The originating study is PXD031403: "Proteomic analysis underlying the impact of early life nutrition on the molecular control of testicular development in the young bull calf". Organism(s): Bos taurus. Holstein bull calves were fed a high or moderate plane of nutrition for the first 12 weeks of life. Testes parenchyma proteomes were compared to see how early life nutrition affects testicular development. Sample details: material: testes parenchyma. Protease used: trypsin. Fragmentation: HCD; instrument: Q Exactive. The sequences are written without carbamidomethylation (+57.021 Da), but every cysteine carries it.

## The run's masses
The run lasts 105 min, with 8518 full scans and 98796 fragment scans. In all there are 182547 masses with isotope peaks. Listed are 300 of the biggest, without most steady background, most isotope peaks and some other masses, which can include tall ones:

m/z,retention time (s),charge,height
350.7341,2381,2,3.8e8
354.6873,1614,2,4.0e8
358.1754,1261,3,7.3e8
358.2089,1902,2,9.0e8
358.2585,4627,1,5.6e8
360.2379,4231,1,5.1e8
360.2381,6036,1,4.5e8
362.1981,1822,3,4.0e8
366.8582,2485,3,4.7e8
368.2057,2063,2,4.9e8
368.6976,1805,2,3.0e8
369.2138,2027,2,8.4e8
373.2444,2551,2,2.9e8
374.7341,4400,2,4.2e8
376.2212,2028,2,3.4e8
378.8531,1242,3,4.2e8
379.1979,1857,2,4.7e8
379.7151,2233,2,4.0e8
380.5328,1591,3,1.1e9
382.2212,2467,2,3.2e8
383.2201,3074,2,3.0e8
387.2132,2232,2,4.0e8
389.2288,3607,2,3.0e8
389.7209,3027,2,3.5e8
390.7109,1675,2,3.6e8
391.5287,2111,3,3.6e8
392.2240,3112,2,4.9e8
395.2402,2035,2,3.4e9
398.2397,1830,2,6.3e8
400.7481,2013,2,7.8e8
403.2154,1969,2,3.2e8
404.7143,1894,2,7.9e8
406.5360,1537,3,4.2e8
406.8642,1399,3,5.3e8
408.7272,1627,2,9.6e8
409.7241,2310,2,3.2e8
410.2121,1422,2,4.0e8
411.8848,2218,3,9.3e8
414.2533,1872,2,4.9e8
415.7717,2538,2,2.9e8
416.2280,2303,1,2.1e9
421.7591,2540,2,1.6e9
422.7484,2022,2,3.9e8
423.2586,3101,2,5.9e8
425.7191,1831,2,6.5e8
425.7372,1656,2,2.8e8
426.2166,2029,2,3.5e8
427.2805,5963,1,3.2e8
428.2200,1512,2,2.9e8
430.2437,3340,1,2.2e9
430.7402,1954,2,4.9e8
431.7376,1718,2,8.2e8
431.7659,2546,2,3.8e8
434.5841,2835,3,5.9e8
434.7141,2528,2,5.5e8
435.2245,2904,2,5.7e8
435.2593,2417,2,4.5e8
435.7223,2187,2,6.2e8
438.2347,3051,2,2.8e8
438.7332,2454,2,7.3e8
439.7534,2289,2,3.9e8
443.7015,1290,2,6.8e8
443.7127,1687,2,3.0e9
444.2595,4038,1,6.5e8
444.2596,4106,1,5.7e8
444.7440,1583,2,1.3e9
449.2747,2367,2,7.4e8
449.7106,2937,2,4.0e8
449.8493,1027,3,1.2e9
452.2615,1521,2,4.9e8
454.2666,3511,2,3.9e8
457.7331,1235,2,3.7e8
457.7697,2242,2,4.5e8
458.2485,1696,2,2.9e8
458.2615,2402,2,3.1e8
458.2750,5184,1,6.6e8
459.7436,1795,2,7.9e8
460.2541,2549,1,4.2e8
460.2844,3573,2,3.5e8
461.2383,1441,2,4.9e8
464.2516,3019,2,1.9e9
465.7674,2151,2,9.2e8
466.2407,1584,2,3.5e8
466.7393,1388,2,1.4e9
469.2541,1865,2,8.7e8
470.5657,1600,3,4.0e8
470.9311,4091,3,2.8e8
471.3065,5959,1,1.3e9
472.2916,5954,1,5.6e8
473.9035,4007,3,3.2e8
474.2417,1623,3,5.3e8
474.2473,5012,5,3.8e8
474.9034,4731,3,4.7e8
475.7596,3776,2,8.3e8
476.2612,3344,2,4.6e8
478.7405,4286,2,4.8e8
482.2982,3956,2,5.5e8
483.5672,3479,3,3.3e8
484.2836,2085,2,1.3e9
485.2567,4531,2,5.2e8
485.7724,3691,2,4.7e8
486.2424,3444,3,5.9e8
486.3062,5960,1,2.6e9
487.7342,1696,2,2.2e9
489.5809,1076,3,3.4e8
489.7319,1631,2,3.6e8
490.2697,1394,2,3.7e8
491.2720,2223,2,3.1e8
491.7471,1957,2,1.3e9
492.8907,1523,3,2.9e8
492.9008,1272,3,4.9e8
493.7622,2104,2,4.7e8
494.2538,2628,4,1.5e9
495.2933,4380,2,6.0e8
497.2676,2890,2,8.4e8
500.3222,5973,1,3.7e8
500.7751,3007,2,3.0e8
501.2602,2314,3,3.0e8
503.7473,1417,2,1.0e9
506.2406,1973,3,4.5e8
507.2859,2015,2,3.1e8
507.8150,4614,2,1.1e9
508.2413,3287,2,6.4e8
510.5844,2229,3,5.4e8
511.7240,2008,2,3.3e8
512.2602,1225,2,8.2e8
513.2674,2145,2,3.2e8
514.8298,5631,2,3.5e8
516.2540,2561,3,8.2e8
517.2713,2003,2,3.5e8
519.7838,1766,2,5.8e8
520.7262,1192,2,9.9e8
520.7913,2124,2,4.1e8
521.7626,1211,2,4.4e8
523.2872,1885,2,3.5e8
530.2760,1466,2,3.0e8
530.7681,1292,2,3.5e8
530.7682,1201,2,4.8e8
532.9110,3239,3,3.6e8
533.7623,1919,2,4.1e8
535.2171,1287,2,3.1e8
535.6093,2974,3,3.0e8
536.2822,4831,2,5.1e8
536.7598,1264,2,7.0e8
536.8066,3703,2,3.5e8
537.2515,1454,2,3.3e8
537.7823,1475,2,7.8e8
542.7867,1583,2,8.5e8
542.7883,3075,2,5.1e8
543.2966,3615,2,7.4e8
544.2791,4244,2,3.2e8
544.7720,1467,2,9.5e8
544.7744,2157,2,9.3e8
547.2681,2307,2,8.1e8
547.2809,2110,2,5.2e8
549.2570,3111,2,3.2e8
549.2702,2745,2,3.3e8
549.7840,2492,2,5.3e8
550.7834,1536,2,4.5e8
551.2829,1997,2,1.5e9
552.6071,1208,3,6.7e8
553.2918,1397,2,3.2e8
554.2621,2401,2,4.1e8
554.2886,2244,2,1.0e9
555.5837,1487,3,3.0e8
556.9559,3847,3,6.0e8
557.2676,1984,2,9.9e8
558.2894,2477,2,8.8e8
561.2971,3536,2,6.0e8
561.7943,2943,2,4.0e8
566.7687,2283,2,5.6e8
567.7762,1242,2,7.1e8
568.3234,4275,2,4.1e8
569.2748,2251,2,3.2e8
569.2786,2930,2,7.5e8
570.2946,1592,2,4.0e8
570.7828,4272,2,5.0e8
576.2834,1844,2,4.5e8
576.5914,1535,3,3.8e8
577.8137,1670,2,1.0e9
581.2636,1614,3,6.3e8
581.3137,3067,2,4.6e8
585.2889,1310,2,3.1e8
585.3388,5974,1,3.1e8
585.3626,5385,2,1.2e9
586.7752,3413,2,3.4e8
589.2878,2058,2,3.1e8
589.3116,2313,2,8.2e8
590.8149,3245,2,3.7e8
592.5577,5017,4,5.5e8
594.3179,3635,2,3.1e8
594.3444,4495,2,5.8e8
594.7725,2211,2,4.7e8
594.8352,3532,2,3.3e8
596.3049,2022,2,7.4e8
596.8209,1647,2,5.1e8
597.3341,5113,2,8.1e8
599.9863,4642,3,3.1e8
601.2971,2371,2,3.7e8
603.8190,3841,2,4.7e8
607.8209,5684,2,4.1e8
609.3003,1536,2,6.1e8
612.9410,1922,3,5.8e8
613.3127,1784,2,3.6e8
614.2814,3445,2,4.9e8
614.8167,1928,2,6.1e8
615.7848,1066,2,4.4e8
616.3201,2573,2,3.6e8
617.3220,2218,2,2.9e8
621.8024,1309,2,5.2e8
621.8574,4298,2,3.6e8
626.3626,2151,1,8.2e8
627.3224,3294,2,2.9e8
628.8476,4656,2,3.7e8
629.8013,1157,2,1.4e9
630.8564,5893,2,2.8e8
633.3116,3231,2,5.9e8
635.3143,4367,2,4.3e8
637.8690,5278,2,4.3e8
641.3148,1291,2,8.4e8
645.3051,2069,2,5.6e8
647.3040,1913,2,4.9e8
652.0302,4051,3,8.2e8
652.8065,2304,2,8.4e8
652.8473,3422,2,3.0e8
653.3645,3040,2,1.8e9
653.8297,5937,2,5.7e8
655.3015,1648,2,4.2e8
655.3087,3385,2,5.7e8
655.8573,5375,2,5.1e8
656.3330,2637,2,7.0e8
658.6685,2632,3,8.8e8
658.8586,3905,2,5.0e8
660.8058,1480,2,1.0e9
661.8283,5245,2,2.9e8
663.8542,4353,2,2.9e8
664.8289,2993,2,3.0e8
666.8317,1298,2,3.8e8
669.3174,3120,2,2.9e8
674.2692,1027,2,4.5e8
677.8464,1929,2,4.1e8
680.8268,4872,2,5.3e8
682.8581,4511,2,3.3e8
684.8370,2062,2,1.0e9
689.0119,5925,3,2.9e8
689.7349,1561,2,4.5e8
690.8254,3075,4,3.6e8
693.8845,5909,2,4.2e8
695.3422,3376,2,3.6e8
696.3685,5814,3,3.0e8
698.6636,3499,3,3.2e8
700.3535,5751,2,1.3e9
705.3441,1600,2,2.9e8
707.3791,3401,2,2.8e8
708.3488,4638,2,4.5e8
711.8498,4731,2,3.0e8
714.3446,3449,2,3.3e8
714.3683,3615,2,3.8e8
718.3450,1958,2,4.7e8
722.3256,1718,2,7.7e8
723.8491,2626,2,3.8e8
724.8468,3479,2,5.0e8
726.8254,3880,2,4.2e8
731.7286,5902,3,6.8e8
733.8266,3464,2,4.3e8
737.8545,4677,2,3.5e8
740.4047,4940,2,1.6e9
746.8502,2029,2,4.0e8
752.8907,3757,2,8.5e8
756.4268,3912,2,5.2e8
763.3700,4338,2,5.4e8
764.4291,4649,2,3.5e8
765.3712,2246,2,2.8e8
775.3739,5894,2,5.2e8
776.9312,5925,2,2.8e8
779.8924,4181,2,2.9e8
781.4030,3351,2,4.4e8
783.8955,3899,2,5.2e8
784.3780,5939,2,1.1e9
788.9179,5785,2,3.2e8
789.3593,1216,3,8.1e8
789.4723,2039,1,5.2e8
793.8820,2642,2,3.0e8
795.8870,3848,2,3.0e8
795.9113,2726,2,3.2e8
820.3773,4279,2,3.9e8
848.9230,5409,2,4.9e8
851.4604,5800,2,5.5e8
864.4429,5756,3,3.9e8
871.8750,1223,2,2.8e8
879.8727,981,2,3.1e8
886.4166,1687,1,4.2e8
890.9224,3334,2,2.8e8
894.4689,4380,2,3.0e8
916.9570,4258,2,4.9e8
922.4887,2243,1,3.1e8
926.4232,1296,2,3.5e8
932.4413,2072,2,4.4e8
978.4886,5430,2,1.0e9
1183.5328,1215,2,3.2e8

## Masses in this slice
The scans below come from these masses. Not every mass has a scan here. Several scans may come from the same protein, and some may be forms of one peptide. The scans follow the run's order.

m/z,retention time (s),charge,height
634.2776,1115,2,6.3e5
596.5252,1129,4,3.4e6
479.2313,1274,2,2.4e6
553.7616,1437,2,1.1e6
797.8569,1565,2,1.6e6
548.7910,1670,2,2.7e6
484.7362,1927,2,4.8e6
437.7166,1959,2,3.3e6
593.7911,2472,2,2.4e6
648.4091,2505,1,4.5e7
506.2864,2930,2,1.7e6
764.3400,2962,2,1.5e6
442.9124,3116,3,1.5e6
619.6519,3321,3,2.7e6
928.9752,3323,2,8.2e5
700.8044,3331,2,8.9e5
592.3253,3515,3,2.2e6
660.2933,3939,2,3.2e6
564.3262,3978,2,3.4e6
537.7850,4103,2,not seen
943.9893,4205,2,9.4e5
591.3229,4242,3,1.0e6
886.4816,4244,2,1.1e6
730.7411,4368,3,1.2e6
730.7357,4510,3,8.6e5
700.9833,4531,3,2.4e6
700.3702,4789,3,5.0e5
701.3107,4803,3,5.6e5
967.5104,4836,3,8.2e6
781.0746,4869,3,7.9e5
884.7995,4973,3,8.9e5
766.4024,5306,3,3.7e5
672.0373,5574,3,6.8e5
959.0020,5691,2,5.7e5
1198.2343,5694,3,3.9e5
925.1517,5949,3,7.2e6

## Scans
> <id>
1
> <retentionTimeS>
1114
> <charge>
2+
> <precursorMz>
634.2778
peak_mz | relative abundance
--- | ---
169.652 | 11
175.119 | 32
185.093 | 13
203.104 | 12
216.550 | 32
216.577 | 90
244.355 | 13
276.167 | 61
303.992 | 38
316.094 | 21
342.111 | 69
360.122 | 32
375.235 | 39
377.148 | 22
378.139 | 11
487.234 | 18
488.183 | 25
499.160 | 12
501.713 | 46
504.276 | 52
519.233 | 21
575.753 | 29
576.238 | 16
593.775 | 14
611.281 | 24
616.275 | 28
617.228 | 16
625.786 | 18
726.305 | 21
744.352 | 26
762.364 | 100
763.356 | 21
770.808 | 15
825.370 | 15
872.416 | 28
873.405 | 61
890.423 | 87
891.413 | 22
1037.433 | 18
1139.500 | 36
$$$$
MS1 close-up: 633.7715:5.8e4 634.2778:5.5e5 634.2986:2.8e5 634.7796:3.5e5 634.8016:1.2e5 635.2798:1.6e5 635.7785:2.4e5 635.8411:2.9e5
Peptide: ETM[+15.9949]QEEEVTR - 0.99
Source protein: Sialoadhesin (SIGLEC1, E1BGL8)
Fragment matches: 175.119 is y1; 276.167 is y2; 375.235 is y3; 504.276 is y4; 762.364 is y6; 890.423 is y7; 519.233 is y8(2+); 744.352 is y6-H2O; 872.416 is y7-H2O; 487.234 is y8-CH4SO(2+); 360.122 is b3-H2O; 488.183 is b4-H2O; 617.228 is b5-H2O; 203.104 is a2; 377.148 is int. TM[+15.9949]Q

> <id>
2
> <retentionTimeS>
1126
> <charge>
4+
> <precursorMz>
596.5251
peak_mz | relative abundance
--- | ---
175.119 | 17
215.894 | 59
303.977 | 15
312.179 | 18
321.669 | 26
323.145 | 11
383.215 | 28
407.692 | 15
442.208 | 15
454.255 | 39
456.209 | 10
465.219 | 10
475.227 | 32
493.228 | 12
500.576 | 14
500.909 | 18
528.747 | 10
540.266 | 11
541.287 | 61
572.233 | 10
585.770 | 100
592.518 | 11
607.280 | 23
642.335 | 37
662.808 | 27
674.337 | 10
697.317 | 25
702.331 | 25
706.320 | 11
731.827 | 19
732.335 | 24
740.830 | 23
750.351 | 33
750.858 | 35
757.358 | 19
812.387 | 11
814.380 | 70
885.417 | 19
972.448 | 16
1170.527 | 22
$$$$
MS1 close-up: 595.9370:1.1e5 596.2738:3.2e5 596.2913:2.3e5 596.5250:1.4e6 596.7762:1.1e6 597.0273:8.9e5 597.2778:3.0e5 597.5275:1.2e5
Peptide: NAHLEHPEQNPGSSAGDTSAAHR - 0.99
Source protein: Ring finger protein 214 (RNF214, A0AAA9TSF9)
Fragment matches: 175.119 is y1; 312.179 is y2; 383.215 is y3; 454.255 is y4; 541.287 is y5; 642.335 is y6; 321.669 is y6(2+); 757.358 is y7; 814.380 is y8; 407.692 is y8(2+); 885.417 is y9; 972.448 is y10; 607.280 is y13(2+); 323.145 is b3; 702.331 is b6; 528.747 is b9(2+); 1170.527 is b10; 585.770 is b10(2+); 662.808 is b12(2+); 442.208 is b12(3+); 706.320 is b13(2+); 456.209 is b8-NH3(2+); 697.317 is b13-H2O(2+); 740.830 is b14-H2O(2+); 674.337 is a6

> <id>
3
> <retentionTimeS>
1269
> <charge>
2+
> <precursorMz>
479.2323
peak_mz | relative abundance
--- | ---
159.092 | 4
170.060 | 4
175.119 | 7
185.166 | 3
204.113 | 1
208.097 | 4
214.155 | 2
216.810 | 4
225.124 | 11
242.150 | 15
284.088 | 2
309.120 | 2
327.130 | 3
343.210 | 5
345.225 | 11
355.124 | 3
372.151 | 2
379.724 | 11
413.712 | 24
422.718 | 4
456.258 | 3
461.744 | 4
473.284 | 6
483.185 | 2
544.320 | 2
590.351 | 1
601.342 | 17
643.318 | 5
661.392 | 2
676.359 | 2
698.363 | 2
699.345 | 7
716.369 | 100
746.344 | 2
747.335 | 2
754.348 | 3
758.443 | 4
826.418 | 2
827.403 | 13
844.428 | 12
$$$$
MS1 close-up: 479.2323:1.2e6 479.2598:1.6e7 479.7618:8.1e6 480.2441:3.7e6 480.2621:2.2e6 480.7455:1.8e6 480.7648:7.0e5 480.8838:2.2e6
Peptide: WQGQDPAR - 0.90
Source protein: Sialoadhesin (SIGLEC1, E1BGL8)
Fragment matches: 175.119 is y1; 343.210 is y3; 643.318 is y6; 754.348 is y7-NH3; 159.092 is immonium W

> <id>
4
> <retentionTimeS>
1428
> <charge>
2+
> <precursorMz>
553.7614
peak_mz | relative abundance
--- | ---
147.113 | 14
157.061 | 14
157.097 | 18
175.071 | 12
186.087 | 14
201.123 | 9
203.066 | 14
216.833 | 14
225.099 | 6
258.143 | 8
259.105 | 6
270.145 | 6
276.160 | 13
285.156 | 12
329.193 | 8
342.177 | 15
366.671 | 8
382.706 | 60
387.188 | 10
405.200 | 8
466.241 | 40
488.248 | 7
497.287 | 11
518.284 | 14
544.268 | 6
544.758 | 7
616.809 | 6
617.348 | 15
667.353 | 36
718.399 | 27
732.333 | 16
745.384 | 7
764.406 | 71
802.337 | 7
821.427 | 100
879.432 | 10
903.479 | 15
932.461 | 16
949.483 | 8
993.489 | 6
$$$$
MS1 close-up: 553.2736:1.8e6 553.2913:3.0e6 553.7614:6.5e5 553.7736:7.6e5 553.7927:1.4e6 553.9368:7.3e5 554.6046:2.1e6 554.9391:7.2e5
Peptide: SSLSPM[+15.9949]PDTR - 0.90
Source protein: Sialoadhesin (SIGLEC1, E1BGL8)
Fragment matches: 488.248 is y4; 732.333 is y6; 366.671 is y6(2+); 932.461 is y8; 175.071 is b2; 802.337 is y7-NH3; 157.061 is b2-H2O; 270.145 is b3-H2O; 544.758 is prec-H2O(2+)

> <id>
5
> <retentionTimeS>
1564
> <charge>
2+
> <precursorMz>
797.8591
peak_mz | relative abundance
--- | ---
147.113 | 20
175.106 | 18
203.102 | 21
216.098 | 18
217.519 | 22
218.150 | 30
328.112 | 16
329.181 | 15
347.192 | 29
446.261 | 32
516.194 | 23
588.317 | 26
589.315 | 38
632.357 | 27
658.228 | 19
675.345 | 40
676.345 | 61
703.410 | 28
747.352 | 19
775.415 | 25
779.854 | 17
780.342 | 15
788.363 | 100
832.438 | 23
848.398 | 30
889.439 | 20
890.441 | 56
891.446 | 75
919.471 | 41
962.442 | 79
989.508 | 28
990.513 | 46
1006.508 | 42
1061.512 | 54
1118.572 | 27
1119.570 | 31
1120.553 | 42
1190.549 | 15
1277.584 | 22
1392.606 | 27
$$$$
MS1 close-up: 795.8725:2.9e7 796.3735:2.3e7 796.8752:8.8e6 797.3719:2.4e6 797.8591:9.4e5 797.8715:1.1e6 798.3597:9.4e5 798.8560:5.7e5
Peptide: TTDSEVNTDQDIEK - 0.99
Source protein: Ring finger protein 214 (RNF214, A0AAA9TSF9)
Fragment matches: 147.113 is y1; 747.352 is y6; 848.398 is y7; 962.442 is y8; 1061.512 is y9; 1190.549 is y10; 1277.584 is y11; 1392.606 is y12; 203.102 is b2; 516.194 is b5-H2O; 175.106 is a2

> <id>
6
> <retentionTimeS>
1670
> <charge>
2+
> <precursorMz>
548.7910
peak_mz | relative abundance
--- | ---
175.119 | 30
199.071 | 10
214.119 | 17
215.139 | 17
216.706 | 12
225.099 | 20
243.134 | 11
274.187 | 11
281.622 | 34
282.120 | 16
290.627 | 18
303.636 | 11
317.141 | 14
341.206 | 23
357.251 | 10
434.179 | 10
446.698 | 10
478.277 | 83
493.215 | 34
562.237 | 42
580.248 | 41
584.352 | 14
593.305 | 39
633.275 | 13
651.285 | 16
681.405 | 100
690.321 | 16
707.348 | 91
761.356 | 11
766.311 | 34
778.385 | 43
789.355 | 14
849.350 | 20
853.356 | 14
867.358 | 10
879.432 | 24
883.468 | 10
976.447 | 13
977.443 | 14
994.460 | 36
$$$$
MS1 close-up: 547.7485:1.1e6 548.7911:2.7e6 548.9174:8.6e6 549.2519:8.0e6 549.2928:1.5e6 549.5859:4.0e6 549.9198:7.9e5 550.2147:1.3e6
Peptide: VNSDPPAQLR - 0.90
Source protein: Sialoadhesin (SIGLEC1, E1BGL8)
Fragment matches: 175.119 is y1; 584.352 is y5; 681.405 is y6; 341.206 is y6(2+); 883.468 is y8; 214.119 is b2
Probable co-eluting peptide: HSGPNSADTANDGFVR/3 at m/z 548.92, with 225.099 is b2; 274.187 is y2; 282.120 is b3; 478.277 is y4; 493.215 is b5; 580.248 is b6; 593.305 is y5; 651.285 is b7; 707.348 is y6; 766.311 is b8; 778.385 is y7; 867.358 is b9; 879.432 is y8; 994.460 is y9

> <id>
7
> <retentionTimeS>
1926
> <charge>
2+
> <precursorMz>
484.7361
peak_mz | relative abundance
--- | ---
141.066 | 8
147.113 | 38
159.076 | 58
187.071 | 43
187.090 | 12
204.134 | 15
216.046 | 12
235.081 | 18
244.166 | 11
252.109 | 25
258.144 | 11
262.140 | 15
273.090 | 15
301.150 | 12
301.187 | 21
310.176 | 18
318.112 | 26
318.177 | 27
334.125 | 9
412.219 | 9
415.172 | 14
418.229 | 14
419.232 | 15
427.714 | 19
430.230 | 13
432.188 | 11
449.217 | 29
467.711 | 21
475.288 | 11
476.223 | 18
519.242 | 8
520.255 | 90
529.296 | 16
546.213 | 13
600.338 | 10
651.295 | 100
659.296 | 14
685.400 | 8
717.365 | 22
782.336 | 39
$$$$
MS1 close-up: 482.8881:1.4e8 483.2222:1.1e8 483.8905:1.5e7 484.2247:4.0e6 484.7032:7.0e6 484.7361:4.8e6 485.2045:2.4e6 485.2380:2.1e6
Peptide: NHYMLYK - 0.99
Source protein: Integrin beta-5 (ITGB5, P80747)
Fragment matches: 147.113 is y1; 310.176 is y2; 717.365 is y5; 427.714 is y6(2+); 252.109 is b2; 415.172 is b3; 546.213 is b4; 659.296 is b5; 235.081 is b2-NH3; 476.223 is prec-NH3(2+)
Probable co-eluting peptide: DAMMAMNGK/2 at m/z 484.70, with 187.071 is b2; 204.134 is y2; 318.112 is b3; 318.177 is y3; 449.217 is y4; 520.255 is y5; 651.295 is y6; 782.336 is y7

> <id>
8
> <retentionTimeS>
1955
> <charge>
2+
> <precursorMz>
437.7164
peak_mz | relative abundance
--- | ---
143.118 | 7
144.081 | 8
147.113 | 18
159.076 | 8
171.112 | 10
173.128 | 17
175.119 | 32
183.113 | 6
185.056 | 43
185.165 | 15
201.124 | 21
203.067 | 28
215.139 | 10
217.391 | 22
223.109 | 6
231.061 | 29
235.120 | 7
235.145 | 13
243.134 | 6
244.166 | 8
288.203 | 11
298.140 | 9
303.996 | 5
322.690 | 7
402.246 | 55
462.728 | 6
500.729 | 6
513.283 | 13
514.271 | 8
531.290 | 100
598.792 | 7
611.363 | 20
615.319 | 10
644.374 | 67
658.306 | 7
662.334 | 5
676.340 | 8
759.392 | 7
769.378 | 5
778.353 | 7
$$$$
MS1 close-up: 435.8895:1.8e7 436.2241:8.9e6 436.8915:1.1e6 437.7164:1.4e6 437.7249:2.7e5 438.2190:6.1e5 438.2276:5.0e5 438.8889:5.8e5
Peptide: DDLENIR - 0.99
Source protein: Integrin beta-5 (ITGB5, P80747)
Fragment matches: 175.119 is y1; 288.203 is y2; 402.246 is y3; 531.290 is y4; 644.374 is y5; 322.690 is y5(2+); 231.061 is b2; 513.283 is y4-H2O; 203.067 is a2; 215.139 is int. LE-CO; 243.134 is int. LE

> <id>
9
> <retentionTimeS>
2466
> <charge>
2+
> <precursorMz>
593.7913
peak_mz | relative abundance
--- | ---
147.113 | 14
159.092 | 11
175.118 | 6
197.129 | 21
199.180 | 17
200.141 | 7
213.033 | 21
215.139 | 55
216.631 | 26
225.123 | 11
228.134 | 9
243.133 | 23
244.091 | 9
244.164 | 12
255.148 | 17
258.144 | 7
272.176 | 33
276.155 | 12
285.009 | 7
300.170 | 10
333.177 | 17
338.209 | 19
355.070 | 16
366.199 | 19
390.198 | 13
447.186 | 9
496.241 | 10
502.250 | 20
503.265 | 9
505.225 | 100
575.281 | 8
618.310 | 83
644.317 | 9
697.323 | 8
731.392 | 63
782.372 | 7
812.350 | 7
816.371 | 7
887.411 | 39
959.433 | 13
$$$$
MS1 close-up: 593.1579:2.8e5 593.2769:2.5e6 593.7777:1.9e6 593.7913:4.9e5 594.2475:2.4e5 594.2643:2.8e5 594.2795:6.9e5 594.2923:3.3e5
Peptide: WLAGDAAPEEK - 0.99
Source protein: G-patch domain and KOW motifs-containing protein (GPKOW, A0A3Q1LQN8)
Fragment matches: 147.113 is y1; 276.155 is y2; 502.250 is y4; 644.317 is y6; 816.371 is y8; 887.411 is y9; 300.170 is b2; 258.144 is y2-H2O; 272.176 is a2; 244.091 is int. AGD; 159.092 is immonium W

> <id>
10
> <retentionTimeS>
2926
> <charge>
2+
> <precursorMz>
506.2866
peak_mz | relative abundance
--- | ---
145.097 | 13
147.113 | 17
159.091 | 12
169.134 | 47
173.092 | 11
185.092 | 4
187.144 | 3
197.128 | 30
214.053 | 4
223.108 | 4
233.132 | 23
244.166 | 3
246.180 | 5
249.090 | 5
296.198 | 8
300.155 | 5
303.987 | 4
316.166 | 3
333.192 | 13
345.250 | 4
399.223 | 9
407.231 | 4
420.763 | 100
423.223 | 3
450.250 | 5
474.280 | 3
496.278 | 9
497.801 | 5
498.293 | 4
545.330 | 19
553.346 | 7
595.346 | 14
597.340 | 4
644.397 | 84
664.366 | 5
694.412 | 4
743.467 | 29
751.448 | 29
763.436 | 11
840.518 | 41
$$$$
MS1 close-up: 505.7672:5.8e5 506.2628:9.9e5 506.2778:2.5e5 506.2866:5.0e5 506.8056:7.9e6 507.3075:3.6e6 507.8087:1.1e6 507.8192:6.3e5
Peptide: M[+15.9949]IPTPLPAR - 0.90
Source protein: Drebrin (DBN1, A0A3S5ZP47)
Fragment matches: 553.346 is y5; 751.448 is y7; 197.128 is b2-CH4SO; 233.132 is a2
Probable co-eluting peptide: ATPVVAEVVK/2 at m/z 506.81, with 147.113 is y1; 173.092 is b2; 246.180 is y2; 345.250 is y3; 545.330 is y5; 644.397 is y6; 743.467 is y7; 840.518 is y8

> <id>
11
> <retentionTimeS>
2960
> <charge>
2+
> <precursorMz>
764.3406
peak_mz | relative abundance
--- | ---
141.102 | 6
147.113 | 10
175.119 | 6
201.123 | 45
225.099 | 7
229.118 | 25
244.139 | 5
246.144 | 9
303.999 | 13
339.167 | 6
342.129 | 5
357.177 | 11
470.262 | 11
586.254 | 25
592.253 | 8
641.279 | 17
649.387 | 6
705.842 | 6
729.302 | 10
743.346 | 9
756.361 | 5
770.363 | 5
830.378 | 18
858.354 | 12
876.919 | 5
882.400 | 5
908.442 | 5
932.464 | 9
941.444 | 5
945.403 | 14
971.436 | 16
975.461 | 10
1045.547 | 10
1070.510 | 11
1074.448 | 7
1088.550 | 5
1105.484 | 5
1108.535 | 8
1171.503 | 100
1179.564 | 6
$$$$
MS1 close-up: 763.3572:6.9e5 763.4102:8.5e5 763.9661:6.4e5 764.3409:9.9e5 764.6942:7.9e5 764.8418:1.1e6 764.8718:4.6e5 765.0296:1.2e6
Peptide: DLQPEDSGSYNFR - 0.99
Source protein: Sialoadhesin (SIGLEC1, E1BGL8)
Fragment matches: 175.119 is y1; 743.346 is y6; 830.378 is y7; 945.403 is y8; 1074.448 is y9; 1171.503 is y10; 586.254 is y10(2+); 229.118 is b2; 357.177 is b3; 641.279 is y11-H2O(2+); 339.167 is b3-H2O; 201.123 is a2; 342.129 is int. PED

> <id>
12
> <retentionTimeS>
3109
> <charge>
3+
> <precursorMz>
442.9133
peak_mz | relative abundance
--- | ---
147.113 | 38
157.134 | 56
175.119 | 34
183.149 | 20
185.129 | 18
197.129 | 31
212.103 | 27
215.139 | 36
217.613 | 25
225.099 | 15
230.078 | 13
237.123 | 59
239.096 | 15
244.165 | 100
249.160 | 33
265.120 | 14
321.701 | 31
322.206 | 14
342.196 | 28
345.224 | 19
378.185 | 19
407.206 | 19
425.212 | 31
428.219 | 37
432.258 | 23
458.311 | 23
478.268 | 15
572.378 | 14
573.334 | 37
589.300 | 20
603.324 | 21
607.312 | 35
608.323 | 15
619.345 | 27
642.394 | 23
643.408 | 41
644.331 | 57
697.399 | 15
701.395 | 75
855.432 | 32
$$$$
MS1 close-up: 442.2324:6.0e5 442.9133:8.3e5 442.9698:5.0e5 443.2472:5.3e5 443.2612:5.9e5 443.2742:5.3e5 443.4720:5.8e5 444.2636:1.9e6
Peptide: EIHLQVQYAPK at M+1 - 0.45
Source protein: Sialoadhesin (SIGLEC1, E1BGL8), if the peptide is right
Fragment matches: 147.113 is y1; 244.165 is y2; 478.268 is y4; 589.300 is y5-NH3; 603.324 is b5-H2O; 215.139 is a2

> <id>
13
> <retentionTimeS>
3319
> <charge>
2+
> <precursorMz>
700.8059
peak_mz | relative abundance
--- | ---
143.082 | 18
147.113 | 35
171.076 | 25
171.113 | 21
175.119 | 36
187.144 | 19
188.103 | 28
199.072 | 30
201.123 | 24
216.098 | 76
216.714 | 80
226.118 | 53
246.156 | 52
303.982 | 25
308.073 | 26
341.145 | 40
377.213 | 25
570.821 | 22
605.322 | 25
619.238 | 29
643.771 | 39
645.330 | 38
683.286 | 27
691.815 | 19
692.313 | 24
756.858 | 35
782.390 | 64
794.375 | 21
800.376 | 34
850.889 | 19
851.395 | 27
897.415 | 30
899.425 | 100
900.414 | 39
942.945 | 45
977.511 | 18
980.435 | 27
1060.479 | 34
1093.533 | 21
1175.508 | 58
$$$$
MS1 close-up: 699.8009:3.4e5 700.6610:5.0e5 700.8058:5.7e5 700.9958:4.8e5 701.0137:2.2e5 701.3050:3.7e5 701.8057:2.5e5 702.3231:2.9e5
Peptide: M[+15.9949]CLWNM[+15.9949]DAISK - 0.90
Source protein: Hsp90 co-chaperone Cdc37-like 1 (CDC37L1, A6H754)
Fragment matches: 147.113 is y1; 794.375 is y7; 1093.533 is y9; 308.073 is b2

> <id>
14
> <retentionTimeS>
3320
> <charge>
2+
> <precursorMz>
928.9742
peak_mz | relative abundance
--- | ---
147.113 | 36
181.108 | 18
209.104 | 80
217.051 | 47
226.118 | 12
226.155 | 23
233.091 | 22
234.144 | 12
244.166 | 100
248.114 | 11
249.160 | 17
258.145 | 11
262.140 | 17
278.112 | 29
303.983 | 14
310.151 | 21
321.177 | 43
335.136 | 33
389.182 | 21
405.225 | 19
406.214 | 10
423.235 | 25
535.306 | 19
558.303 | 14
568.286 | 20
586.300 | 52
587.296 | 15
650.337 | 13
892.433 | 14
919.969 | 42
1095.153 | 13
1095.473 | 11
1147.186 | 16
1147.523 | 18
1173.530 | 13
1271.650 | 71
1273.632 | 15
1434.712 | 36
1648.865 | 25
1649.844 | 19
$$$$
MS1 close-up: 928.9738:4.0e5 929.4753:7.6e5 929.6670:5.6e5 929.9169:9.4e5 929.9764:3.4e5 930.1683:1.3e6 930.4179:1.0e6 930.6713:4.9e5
Peptide: HATIYPTEEELQAVQK - 0.90
Source protein: Zinc finger RNA-binding protein (ZFR, A0AAA9RZ48)
Fragment matches: 147.113 is y1; 1271.650 is y11; 1434.712 is y12; 209.104 is b2; 310.151 is b3; 423.235 is b4; 586.300 is b5; 258.145 is y2-NH3; 405.225 is b4-H2O; 568.286 is b5-H2O; 181.108 is a2; 558.303 is a5; 919.969 is prec-H2O(2+)

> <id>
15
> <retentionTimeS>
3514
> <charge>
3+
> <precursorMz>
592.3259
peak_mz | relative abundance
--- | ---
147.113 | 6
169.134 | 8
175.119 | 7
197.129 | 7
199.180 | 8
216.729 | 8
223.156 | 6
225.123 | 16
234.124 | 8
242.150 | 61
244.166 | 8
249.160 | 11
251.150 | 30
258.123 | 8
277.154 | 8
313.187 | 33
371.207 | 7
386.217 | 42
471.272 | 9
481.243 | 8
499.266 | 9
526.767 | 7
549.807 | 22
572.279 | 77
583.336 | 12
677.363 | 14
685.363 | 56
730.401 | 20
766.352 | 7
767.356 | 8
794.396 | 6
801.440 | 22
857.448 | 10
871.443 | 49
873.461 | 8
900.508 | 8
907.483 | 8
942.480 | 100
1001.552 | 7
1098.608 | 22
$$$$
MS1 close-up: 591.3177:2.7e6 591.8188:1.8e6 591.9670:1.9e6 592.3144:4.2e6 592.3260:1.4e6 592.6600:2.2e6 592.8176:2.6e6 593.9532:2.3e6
Peptide: LHTEPVPTVAFTHVAR - 0.99
Source protein: Sialoadhesin (SIGLEC1, E1BGL8)
Fragment matches: 175.119 is y1; 583.336 is y5; 730.401 is y6; 801.440 is y7; 900.508 is y8; 1001.552 is y9; 1098.608 is y10; 549.807 is y10(2+); 251.150 is b2; 481.243 is b4; 677.363 is b6; 857.448 is b8-H2O; 223.156 is a2
Probable co-eluting peptide: LQAWLGEPGGR/2 at m/z 592.31, with 242.150 is b2; 313.187 is b3; 386.217 is y4; 499.266 is b4; 572.279 is y6; 685.363 is y7; 871.443 is y8; 942.480 is y9

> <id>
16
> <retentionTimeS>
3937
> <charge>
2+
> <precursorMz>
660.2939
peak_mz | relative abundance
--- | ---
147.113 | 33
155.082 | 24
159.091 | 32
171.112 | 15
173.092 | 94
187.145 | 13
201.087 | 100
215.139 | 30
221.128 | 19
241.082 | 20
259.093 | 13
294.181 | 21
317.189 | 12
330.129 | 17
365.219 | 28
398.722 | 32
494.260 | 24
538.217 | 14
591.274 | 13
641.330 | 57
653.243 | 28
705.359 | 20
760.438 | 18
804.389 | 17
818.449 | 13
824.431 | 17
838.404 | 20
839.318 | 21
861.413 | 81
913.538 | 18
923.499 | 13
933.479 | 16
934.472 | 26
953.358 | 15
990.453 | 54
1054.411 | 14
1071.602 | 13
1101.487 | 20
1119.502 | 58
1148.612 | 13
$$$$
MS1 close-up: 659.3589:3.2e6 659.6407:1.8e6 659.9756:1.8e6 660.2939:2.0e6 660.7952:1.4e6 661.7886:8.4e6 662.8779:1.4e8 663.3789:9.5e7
Peptide: AEEEGYFEAFK - 0.99
Source protein: Hsp90 co-chaperone Cdc37-like 1 (CDC37L1, A6H754)
Fragment matches: 147.113 is y1; 294.181 is y2; 365.219 is y3; 494.260 is y4; 641.330 is y5; 804.389 is y6; 861.413 is y7; 990.453 is y8; 1119.502 is y9; 201.087 is b2; 330.129 is b3; 1101.487 is y9-H2O; 173.092 is a2; 241.082 is int. EE-H2O; 259.093 is int. EE

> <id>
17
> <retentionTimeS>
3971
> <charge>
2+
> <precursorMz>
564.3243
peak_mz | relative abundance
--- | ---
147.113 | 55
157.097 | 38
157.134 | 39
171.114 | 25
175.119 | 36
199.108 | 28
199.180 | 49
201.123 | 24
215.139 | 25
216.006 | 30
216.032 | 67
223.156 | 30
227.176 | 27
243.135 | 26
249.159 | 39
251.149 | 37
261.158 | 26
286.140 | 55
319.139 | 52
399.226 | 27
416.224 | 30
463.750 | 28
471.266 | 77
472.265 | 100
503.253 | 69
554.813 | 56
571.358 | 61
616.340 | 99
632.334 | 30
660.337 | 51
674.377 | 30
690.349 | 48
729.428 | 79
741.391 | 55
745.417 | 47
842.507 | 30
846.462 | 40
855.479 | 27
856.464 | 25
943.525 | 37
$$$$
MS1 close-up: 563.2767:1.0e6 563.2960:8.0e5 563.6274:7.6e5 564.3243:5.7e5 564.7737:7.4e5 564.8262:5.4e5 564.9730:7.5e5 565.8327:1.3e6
Peptide: GVEILLSPSGR - 0.99
Source protein: Sialoadhesin (SIGLEC1, E1BGL8)
Fragment matches: 175.119 is y1; 416.224 is y4; 503.253 is y5; 616.340 is y6; 729.428 is y7; 842.507 is y8; 157.097 is b2; 286.140 is b3; 399.226 is b4

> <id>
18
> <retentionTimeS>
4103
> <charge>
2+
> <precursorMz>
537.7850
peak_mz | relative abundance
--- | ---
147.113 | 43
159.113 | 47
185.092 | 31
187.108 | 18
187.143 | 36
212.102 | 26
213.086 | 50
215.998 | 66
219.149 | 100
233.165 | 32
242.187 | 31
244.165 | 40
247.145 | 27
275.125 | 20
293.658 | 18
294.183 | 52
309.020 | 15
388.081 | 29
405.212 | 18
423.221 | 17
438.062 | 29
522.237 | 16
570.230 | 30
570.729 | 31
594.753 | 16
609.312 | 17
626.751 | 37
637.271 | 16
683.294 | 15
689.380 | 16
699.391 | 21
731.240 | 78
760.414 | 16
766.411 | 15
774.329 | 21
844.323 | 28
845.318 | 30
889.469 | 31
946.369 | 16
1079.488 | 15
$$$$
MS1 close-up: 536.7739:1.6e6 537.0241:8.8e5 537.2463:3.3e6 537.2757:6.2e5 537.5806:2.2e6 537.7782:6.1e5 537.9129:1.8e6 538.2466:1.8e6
Peptide: VSAVPANM[+15.9949]AAK - 0.60
Source protein: Zinc finger RNA-binding protein (ZFR, A0AAA9RZ48), if the peptide is right
Fragment matches: 147.113 is y1; 187.108 is b2; 159.113 is a2

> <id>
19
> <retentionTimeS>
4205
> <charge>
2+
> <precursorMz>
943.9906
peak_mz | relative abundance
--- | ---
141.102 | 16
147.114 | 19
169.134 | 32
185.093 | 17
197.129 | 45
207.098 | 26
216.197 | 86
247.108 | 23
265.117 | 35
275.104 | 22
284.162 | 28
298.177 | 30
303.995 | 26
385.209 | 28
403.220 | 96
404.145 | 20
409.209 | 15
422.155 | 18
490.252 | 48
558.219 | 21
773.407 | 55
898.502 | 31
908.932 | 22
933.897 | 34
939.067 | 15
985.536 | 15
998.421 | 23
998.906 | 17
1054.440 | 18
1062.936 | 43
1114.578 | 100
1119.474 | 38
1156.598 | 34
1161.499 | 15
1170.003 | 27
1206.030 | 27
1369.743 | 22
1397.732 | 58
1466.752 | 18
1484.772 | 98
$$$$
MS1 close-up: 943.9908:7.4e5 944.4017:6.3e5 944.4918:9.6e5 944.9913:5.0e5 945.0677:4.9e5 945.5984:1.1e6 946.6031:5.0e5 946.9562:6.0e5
Peptide: RLGLESEISEPSVSPVTS - 0.90
Source protein: WW domain-binding protein 4 (WBP4, A0A3Q1MGA6)
Fragment matches: 207.098 is y2; 403.220 is y4; 490.252 is y5; 773.407 is y8; 898.502 is b8; 985.536 is b9; 1114.578 is b10; 1397.732 is b13; 1484.772 is b14; 385.209 is y4-H2O; 1466.752 is b14-H2O; 1369.743 is a13; 169.134 is int. PV-CO; 185.093 is int. PS; 197.129 is int. PV; 284.162 is int. PSV; 298.177 is int. PVT

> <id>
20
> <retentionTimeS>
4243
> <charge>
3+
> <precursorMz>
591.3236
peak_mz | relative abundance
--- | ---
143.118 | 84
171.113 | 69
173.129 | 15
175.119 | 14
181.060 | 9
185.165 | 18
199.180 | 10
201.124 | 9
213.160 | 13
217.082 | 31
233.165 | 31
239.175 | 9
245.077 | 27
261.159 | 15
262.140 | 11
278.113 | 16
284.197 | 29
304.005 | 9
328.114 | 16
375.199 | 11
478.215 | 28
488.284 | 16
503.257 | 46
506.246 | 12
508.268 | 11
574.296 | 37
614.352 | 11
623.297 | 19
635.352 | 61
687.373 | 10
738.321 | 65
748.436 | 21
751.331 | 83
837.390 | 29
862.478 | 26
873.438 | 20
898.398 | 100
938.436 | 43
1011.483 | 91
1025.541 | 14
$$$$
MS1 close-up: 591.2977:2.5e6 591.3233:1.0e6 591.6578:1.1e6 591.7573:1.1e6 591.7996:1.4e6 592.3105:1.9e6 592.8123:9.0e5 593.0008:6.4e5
Peptide: LVTSTLQGVGELAGSSPR - 0.90
Source protein: Sialoadhesin (SIGLEC1, E1BGL8)
Fragment matches: 175.119 is y1; 503.257 is y5; 574.296 is y6; 687.373 is y7; 873.438 is y9; 213.160 is b2; 185.165 is a2
Probable co-eluting peptide: AVLFCLSEDK/2 at m/z 591.30, with 171.113 is b2; 262.140 is y2; 284.197 is b3; 478.215 is y4; 751.331 is y6; 898.398 is y7; 1011.483 is y8

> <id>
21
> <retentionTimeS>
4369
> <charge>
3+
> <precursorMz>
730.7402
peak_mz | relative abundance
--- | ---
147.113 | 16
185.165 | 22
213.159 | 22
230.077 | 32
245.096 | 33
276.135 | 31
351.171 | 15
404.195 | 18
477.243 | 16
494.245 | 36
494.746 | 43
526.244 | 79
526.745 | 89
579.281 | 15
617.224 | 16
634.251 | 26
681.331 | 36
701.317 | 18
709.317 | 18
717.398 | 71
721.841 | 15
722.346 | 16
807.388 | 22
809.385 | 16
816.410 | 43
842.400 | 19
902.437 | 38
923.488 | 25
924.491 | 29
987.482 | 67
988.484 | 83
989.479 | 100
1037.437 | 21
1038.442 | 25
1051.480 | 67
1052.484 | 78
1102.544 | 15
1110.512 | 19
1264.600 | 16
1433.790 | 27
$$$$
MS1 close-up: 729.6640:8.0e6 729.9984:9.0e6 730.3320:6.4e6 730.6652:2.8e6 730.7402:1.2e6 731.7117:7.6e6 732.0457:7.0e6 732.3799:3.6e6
Peptide: VLATSNGIPGLAVETGHVQVAR at M+1 - 0.40
Source protein: Sialoadhesin (SIGLEC1, E1BGL8), if the peptide is right
Fragment matches: 1433.790 is y14; 717.398 is y14(2+); 213.159 is b2; 185.165 is a2

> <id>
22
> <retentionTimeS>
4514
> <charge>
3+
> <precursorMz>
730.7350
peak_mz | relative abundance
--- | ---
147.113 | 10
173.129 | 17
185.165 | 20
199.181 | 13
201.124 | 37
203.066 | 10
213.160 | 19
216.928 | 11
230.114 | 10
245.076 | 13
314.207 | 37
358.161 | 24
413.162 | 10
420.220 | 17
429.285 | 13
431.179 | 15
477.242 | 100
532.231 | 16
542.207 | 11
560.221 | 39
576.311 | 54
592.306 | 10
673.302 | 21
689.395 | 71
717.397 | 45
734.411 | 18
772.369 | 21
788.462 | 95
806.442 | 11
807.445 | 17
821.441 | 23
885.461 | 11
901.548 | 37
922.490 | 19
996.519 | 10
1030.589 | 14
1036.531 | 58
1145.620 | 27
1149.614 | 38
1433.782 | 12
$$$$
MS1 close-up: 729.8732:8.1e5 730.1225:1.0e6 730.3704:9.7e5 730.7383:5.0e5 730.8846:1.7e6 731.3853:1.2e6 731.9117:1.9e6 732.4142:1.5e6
Peptide: VLATSN[+0.9840]GIPGLAVETGHVQVAR - 0.50
Source protein: Sialoadhesin (SIGLEC1, E1BGL8), if the peptide is right
Fragment matches: 996.519 is y9; 1433.782 is y14; 717.397 is y14(2+); 213.160 is b2; 1149.614 is y11-NH3; 185.165 is a2

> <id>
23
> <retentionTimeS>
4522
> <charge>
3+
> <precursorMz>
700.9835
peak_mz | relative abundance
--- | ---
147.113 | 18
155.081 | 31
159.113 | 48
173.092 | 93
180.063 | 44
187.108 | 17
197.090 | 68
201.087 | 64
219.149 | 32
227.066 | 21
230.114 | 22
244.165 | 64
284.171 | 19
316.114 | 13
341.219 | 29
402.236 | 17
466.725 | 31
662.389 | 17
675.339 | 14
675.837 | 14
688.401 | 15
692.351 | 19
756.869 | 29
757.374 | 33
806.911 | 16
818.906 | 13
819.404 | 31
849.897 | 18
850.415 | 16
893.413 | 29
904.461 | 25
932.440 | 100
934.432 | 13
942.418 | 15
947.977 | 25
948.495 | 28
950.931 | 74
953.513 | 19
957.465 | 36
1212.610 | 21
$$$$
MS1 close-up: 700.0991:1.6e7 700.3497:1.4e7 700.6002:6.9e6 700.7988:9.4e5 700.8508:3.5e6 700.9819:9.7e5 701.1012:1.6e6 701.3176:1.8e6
Peptide: AEDSGEYHCVYQFLSAPK - 0.99
Source protein: Neuroplastin (NPTN, A0A3Q1LL79)
Fragment matches: 147.113 is y1; 244.165 is y2; 402.236 is y4; 662.389 is y6; 953.513 is y8; 1212.610 is y10; 675.339 is y11(2+); 756.869 is y12(2+); 849.897 is y14(2+); 893.413 is y15(2+); 950.931 is y16(2+); 201.087 is b2; 316.114 is b3; 942.418 is y16-NH3(2+); 173.092 is a2; 675.837 is y11(2+)+i; 757.374 is y12(2+)+i

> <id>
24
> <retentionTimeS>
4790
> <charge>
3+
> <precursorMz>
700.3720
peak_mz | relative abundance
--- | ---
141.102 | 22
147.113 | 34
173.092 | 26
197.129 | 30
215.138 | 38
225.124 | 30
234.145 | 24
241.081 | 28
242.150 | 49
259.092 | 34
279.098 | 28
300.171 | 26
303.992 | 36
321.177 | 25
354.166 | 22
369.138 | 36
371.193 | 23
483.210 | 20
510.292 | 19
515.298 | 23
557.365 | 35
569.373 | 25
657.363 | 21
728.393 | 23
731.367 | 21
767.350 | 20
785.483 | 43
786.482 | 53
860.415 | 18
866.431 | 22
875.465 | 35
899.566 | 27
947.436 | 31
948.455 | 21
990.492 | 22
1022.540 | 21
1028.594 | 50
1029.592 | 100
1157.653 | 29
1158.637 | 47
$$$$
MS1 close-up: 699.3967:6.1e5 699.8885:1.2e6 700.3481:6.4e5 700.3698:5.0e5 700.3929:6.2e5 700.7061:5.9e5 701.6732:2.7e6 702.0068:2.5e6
Peptide: TAAPVITLQSGLSEDEALQR - 0.60
Source protein: ZFAND2B protein (ZFAND2B, A6H743), if the peptide is right
Fragment matches: 731.367 is y6; 860.415 is y7; 947.436 is y8; 173.092 is b2; 1022.540 is b11-NH3

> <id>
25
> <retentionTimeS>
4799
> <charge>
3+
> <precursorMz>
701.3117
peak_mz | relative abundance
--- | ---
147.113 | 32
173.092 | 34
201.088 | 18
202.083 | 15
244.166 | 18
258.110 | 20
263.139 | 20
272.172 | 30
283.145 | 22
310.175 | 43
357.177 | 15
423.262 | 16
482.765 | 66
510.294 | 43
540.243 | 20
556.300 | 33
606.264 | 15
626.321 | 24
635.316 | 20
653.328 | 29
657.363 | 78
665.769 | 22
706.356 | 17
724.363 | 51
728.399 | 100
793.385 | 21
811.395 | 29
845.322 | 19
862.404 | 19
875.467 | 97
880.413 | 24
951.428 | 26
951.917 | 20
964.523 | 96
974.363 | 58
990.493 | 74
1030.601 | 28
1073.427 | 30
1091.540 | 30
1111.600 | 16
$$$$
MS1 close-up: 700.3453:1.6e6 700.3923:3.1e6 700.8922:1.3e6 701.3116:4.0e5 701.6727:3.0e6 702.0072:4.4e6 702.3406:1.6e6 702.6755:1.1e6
Peptide: no confident match

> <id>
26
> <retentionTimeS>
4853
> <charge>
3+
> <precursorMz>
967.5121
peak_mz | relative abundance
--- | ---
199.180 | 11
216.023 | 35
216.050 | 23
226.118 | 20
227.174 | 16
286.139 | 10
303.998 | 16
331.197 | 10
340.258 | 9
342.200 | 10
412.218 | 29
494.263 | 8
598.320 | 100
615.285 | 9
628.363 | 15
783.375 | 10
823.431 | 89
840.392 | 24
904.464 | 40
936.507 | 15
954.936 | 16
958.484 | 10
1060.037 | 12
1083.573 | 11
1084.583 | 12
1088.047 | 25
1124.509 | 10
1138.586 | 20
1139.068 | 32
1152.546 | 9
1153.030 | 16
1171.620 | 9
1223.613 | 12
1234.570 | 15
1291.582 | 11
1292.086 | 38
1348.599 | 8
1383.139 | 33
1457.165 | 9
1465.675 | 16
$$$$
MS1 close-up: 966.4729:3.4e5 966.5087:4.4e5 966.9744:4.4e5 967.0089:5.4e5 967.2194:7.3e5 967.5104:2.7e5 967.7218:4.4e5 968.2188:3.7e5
Peptide: no confident match

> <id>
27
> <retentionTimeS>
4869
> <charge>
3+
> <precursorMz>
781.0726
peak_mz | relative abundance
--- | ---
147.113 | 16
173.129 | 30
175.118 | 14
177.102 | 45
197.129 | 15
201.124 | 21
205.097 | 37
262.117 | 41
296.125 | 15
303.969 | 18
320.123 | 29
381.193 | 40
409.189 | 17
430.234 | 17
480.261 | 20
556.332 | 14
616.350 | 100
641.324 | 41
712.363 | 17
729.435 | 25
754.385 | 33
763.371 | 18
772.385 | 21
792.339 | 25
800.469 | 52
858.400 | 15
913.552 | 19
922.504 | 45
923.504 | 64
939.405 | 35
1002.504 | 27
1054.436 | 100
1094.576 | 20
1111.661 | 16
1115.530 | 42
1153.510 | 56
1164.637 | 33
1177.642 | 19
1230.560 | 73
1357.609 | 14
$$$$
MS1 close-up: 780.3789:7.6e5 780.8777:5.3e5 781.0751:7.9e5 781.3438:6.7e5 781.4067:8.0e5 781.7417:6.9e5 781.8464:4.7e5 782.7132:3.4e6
Peptide: SLEERENTGVDPTLAIPMIQK - 0.90
Source protein: G-patch domain and KOW motifs-containing protein (GPKOW, A0A3Q1LQN8)
Fragment matches: 147.113 is y1; 616.350 is y5; 729.435 is y6; 800.469 is y7; 913.552 is y8; 1111.661 is y10; 556.332 is y10(2+); 201.124 is b2; 858.400 is b7; 1115.530 is b10; 1230.560 is b11; 173.129 is a2
Probable co-eluting peptide: DGFFGNPLAPNPADK/2 at m/z 780.38, with 320.123 is b3; 641.324 is y6; 712.363 is y7; 922.504 is y9

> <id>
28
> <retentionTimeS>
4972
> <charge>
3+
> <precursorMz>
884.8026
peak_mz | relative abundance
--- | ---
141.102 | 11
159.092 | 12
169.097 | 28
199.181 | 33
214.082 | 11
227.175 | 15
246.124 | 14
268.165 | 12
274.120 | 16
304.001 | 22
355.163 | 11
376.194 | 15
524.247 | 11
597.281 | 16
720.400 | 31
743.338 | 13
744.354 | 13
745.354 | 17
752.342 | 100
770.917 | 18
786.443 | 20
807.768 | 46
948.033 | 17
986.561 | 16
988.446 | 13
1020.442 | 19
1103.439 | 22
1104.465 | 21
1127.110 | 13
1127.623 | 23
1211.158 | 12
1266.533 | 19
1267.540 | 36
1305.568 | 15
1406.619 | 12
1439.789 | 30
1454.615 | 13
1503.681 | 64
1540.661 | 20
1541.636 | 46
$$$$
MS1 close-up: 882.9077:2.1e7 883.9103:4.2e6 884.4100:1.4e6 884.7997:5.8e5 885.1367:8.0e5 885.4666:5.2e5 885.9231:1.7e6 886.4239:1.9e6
Peptide: GSSPAGSDVIQLTPQEVTVTLRPGDK - 0.90
Source protein: a variant or close relative of Integrin beta-5 (ITGB5, P80747)
Fragment matches: 786.443 is y7; 986.561 is y9; 1439.789 is y13; 720.400 is y13(2+); 770.917 is y14(2+); 948.033 is y17(2+); 1127.110 is y21(2+); 1211.158 is y23(2+); 807.768 is y23(3+); 214.082 is b3-H2O

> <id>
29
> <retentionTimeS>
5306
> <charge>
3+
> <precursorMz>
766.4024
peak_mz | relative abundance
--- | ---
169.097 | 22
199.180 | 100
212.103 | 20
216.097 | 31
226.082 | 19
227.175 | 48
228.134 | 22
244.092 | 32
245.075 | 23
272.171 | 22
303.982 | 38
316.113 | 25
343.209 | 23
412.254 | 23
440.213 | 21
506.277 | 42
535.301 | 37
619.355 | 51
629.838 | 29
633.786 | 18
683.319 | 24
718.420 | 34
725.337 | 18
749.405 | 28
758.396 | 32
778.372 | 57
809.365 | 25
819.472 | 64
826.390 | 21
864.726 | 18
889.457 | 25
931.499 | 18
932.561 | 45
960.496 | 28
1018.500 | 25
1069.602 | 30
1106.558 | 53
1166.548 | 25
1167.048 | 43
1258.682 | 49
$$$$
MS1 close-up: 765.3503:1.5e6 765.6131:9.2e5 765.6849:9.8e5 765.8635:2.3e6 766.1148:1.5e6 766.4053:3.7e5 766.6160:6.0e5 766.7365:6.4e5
Peptide: AQDGHGTSGLSSPAVLTVLYAPR - 0.90
Source protein: Sialoadhesin (SIGLEC1, E1BGL8)
Fragment matches: 272.171 is y2; 343.209 is y3; 506.277 is y4; 619.355 is y5; 718.420 is y6; 819.472 is y7; 932.561 is y8; 633.786 is b14(2+); 683.319 is b15(2+)

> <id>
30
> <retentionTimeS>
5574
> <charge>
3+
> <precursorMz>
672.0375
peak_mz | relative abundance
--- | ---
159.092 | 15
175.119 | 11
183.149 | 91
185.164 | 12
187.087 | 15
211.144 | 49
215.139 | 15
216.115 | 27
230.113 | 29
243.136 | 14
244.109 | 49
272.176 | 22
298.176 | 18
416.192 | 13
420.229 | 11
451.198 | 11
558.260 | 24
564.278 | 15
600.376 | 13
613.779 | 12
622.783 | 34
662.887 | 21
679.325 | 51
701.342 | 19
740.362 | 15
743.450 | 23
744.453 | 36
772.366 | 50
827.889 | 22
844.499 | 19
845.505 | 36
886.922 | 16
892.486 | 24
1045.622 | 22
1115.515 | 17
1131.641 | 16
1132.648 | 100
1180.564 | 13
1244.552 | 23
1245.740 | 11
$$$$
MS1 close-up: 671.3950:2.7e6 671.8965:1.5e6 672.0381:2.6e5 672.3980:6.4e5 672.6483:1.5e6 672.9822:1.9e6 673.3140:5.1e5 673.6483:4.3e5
Peptide: LVATPTPGASQVYEALLQR - 0.60
Source protein: Xylulose kinase (XYLB, A0ABI0NLG3), if the peptide is right
Fragment matches: 175.119 is y1; 600.376 is y5; 892.486 is y7; 185.164 is a2
Probable co-eluting peptide: GWTQWIEGDELHLEM[+15.9949]R/3 at m/z 672.65, with 244.109 is b2; 451.198 is y3; 564.278 is y4; 701.342 is y5; 1115.515 is y9; 1244.552 is y10

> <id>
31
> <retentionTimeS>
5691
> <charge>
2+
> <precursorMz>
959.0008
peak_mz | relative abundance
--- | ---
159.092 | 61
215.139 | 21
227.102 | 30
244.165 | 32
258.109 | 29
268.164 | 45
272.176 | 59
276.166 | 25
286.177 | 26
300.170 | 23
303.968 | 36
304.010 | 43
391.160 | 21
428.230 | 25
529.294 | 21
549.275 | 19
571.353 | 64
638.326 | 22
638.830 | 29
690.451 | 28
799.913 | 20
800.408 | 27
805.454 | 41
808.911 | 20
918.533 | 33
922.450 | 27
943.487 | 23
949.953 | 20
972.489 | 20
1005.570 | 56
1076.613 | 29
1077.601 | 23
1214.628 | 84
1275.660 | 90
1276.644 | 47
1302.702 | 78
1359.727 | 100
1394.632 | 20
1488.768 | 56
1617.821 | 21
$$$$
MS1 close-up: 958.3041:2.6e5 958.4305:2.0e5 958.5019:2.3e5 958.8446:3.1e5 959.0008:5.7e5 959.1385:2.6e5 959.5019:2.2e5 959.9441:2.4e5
Peptide: WLQEGPEASLSFPVVTR at M+1 - 0.99
Source protein: Sialoadhesin (SIGLEC1, E1BGL8)
Fragment matches: 276.166 is y2; 571.353 is y5; 805.454 is y7; 918.533 is y8; 1005.570 is y9; 1076.613 is y10; 1302.702 is y12; 1359.727 is y13; 1488.768 is y14; 808.911 is y15(2+); 300.170 is b2; 428.230 is b3; 799.913 is y15-H2O(2+); 800.408 is y15-NH3(2+); 272.176 is a2; 227.102 is int. PE; 258.109 is int. QE; 159.092 is immonium W

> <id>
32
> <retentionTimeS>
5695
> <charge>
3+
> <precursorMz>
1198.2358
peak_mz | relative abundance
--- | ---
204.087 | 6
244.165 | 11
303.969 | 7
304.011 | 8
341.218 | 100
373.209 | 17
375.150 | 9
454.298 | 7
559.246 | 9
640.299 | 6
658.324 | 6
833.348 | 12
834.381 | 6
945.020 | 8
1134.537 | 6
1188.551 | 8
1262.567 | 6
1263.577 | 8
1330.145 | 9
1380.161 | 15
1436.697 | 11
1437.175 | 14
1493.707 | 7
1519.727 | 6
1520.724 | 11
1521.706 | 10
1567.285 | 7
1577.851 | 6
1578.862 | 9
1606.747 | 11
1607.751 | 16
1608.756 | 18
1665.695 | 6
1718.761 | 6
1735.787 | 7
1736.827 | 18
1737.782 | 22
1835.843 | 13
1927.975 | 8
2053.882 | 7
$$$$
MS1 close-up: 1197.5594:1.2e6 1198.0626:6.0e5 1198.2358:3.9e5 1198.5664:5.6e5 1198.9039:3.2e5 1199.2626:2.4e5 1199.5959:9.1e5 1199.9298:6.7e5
Peptide: CGDGAFLLTTTPRPVIVEPM[+15.9949]EQFDDEDGLPEK - 0.60
Source protein: Paraspeckle component 1 (PSPC1, Q1LZD9), if the peptide is right
Fragment matches: 373.209 is y3; 1665.695 is y14; 833.348 is y14(2+); 1380.161 is y24(2+); 1436.697 is y25(2+); 834.381 is b8; 1927.975 is b18

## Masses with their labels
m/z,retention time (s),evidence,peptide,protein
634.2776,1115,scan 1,ETM[+15.9949]QEEEVTR,SIGLEC1
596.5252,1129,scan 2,NAHLEHPEQNPGSSAGDTSAAHR,RNF214
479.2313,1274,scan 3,WQGQDPAR,SIGLEC1
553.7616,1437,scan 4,SSLSPM[+15.9949]PDTR,SIGLEC1
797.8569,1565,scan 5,TTDSEVNTDQDIEK,RNF214
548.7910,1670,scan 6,VNSDPPAQLR,SIGLEC1
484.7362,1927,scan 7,NHYMLYK,ITGB5
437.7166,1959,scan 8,DDLENIR,ITGB5
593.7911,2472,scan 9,WLAGDAAPEEK,GPKOW
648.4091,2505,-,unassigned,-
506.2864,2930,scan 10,M[+15.9949]IPTPLPAR,DBN1
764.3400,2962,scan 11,DLQPEDSGSYNFR,SIGLEC1
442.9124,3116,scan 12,EIHLQVQYAPK at M+1 (only a guess),"SIGLEC1, if the peptide is right"
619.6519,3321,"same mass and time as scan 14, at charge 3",HATIYPTEEELQAVQK,ZFR
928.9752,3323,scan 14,HATIYPTEEELQAVQK,ZFR
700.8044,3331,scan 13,M[+15.9949]CLWNM[+15.9949]DAISK,CDC37L1
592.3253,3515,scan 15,LHTEPVPTVAFTHVAR,SIGLEC1
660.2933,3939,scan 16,AEEEGYFEAFK,CDC37L1
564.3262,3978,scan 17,GVEILLSPSGR,SIGLEC1
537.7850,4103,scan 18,VSAVPANM[+15.9949]AAK (uncertain),"ZFR, if the peptide is right"
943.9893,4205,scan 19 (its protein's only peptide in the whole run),RLGLESEISEPSVSPVTS,WBP4 (rests on one peptide)
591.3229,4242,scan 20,LVTSTLQGVGELAGSSPR,SIGLEC1
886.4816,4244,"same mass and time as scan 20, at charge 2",LVTSTLQGVGELAGSSPR,SIGLEC1
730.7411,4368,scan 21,VLATSNGIPGLAVETGHVQVAR at M+1 (only a guess),"SIGLEC1, if the peptide is right"
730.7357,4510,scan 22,VLATSN[+0.9840]GIPGLAVETGHVQVAR (only a guess),"SIGLEC1, if the peptide is right"
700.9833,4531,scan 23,AEDSGEYHCVYQFLSAPK,NPTN
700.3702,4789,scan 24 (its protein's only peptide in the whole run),TAAPVITLQSGLSEDEALQR (uncertain),"ZFAND2B, if the peptide is right (rests on one peptide)"
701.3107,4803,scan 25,unassigned,-
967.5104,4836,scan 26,unassigned,-
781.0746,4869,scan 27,SLEERENTGVDPTLAIPMIQK,GPKOW
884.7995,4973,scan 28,GSSPAGSDVIQLTPQEVTVTLRPGDK,a variant or close relative of ITGB5
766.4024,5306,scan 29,AQDGHGTSGLSSPAVLTVLYAPR,SIGLEC1
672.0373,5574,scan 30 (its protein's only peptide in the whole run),LVATPTPGASQVYEALLQR (uncertain),"XYLB, if the peptide is right (rests on one peptide)"
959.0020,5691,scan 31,WLQEGPEASLSFPVVTR at M+1,SIGLEC1
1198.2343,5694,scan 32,CGDGAFLLTTTPRPVIVEPM[+15.9949]EQFDDEDGLPEK (uncertain),"PSPC1, if the peptide is right"
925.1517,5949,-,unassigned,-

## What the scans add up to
- Scans 1, 3, 4, 6, 11, 15, 17, 20, 29 and 31: 10 peptides of Sialoadhesin (SIGLEC1, E1BGL8). These scans cover residues 104-116, 175-182, 240-250, 533-542, 577-599, 1004-1013, 1020-1037, 1297-1313, 1487-1502 and 1686-1695 of its 1713 residues. Scans 12, 21 and 22 may belong here too.
- Scans 2 and 5: 2 peptides of Ring finger protein 214 (RNF214, A0AAA9TSF9). These scans cover residues 111-133 and 258-271 of its 750 residues.
- Scans 7, 8 and 28: 3 peptides of Integrin beta-5 (ITGB5, P80747) or of its close relatives.
- Scans 9 and 27: 2 peptides of G-patch domain and KOW motifs-containing protein (GPKOW, A0A3Q1LQN8). These scans cover residues 31-41 and 110-130 of its 469 residues.
- Scans 13 and 16: 2 peptides of Hsp90 co-chaperone Cdc37-like 1 (CDC37L1, A6H754). These scans cover residues 123-133 and 250-260 of its 337 residues.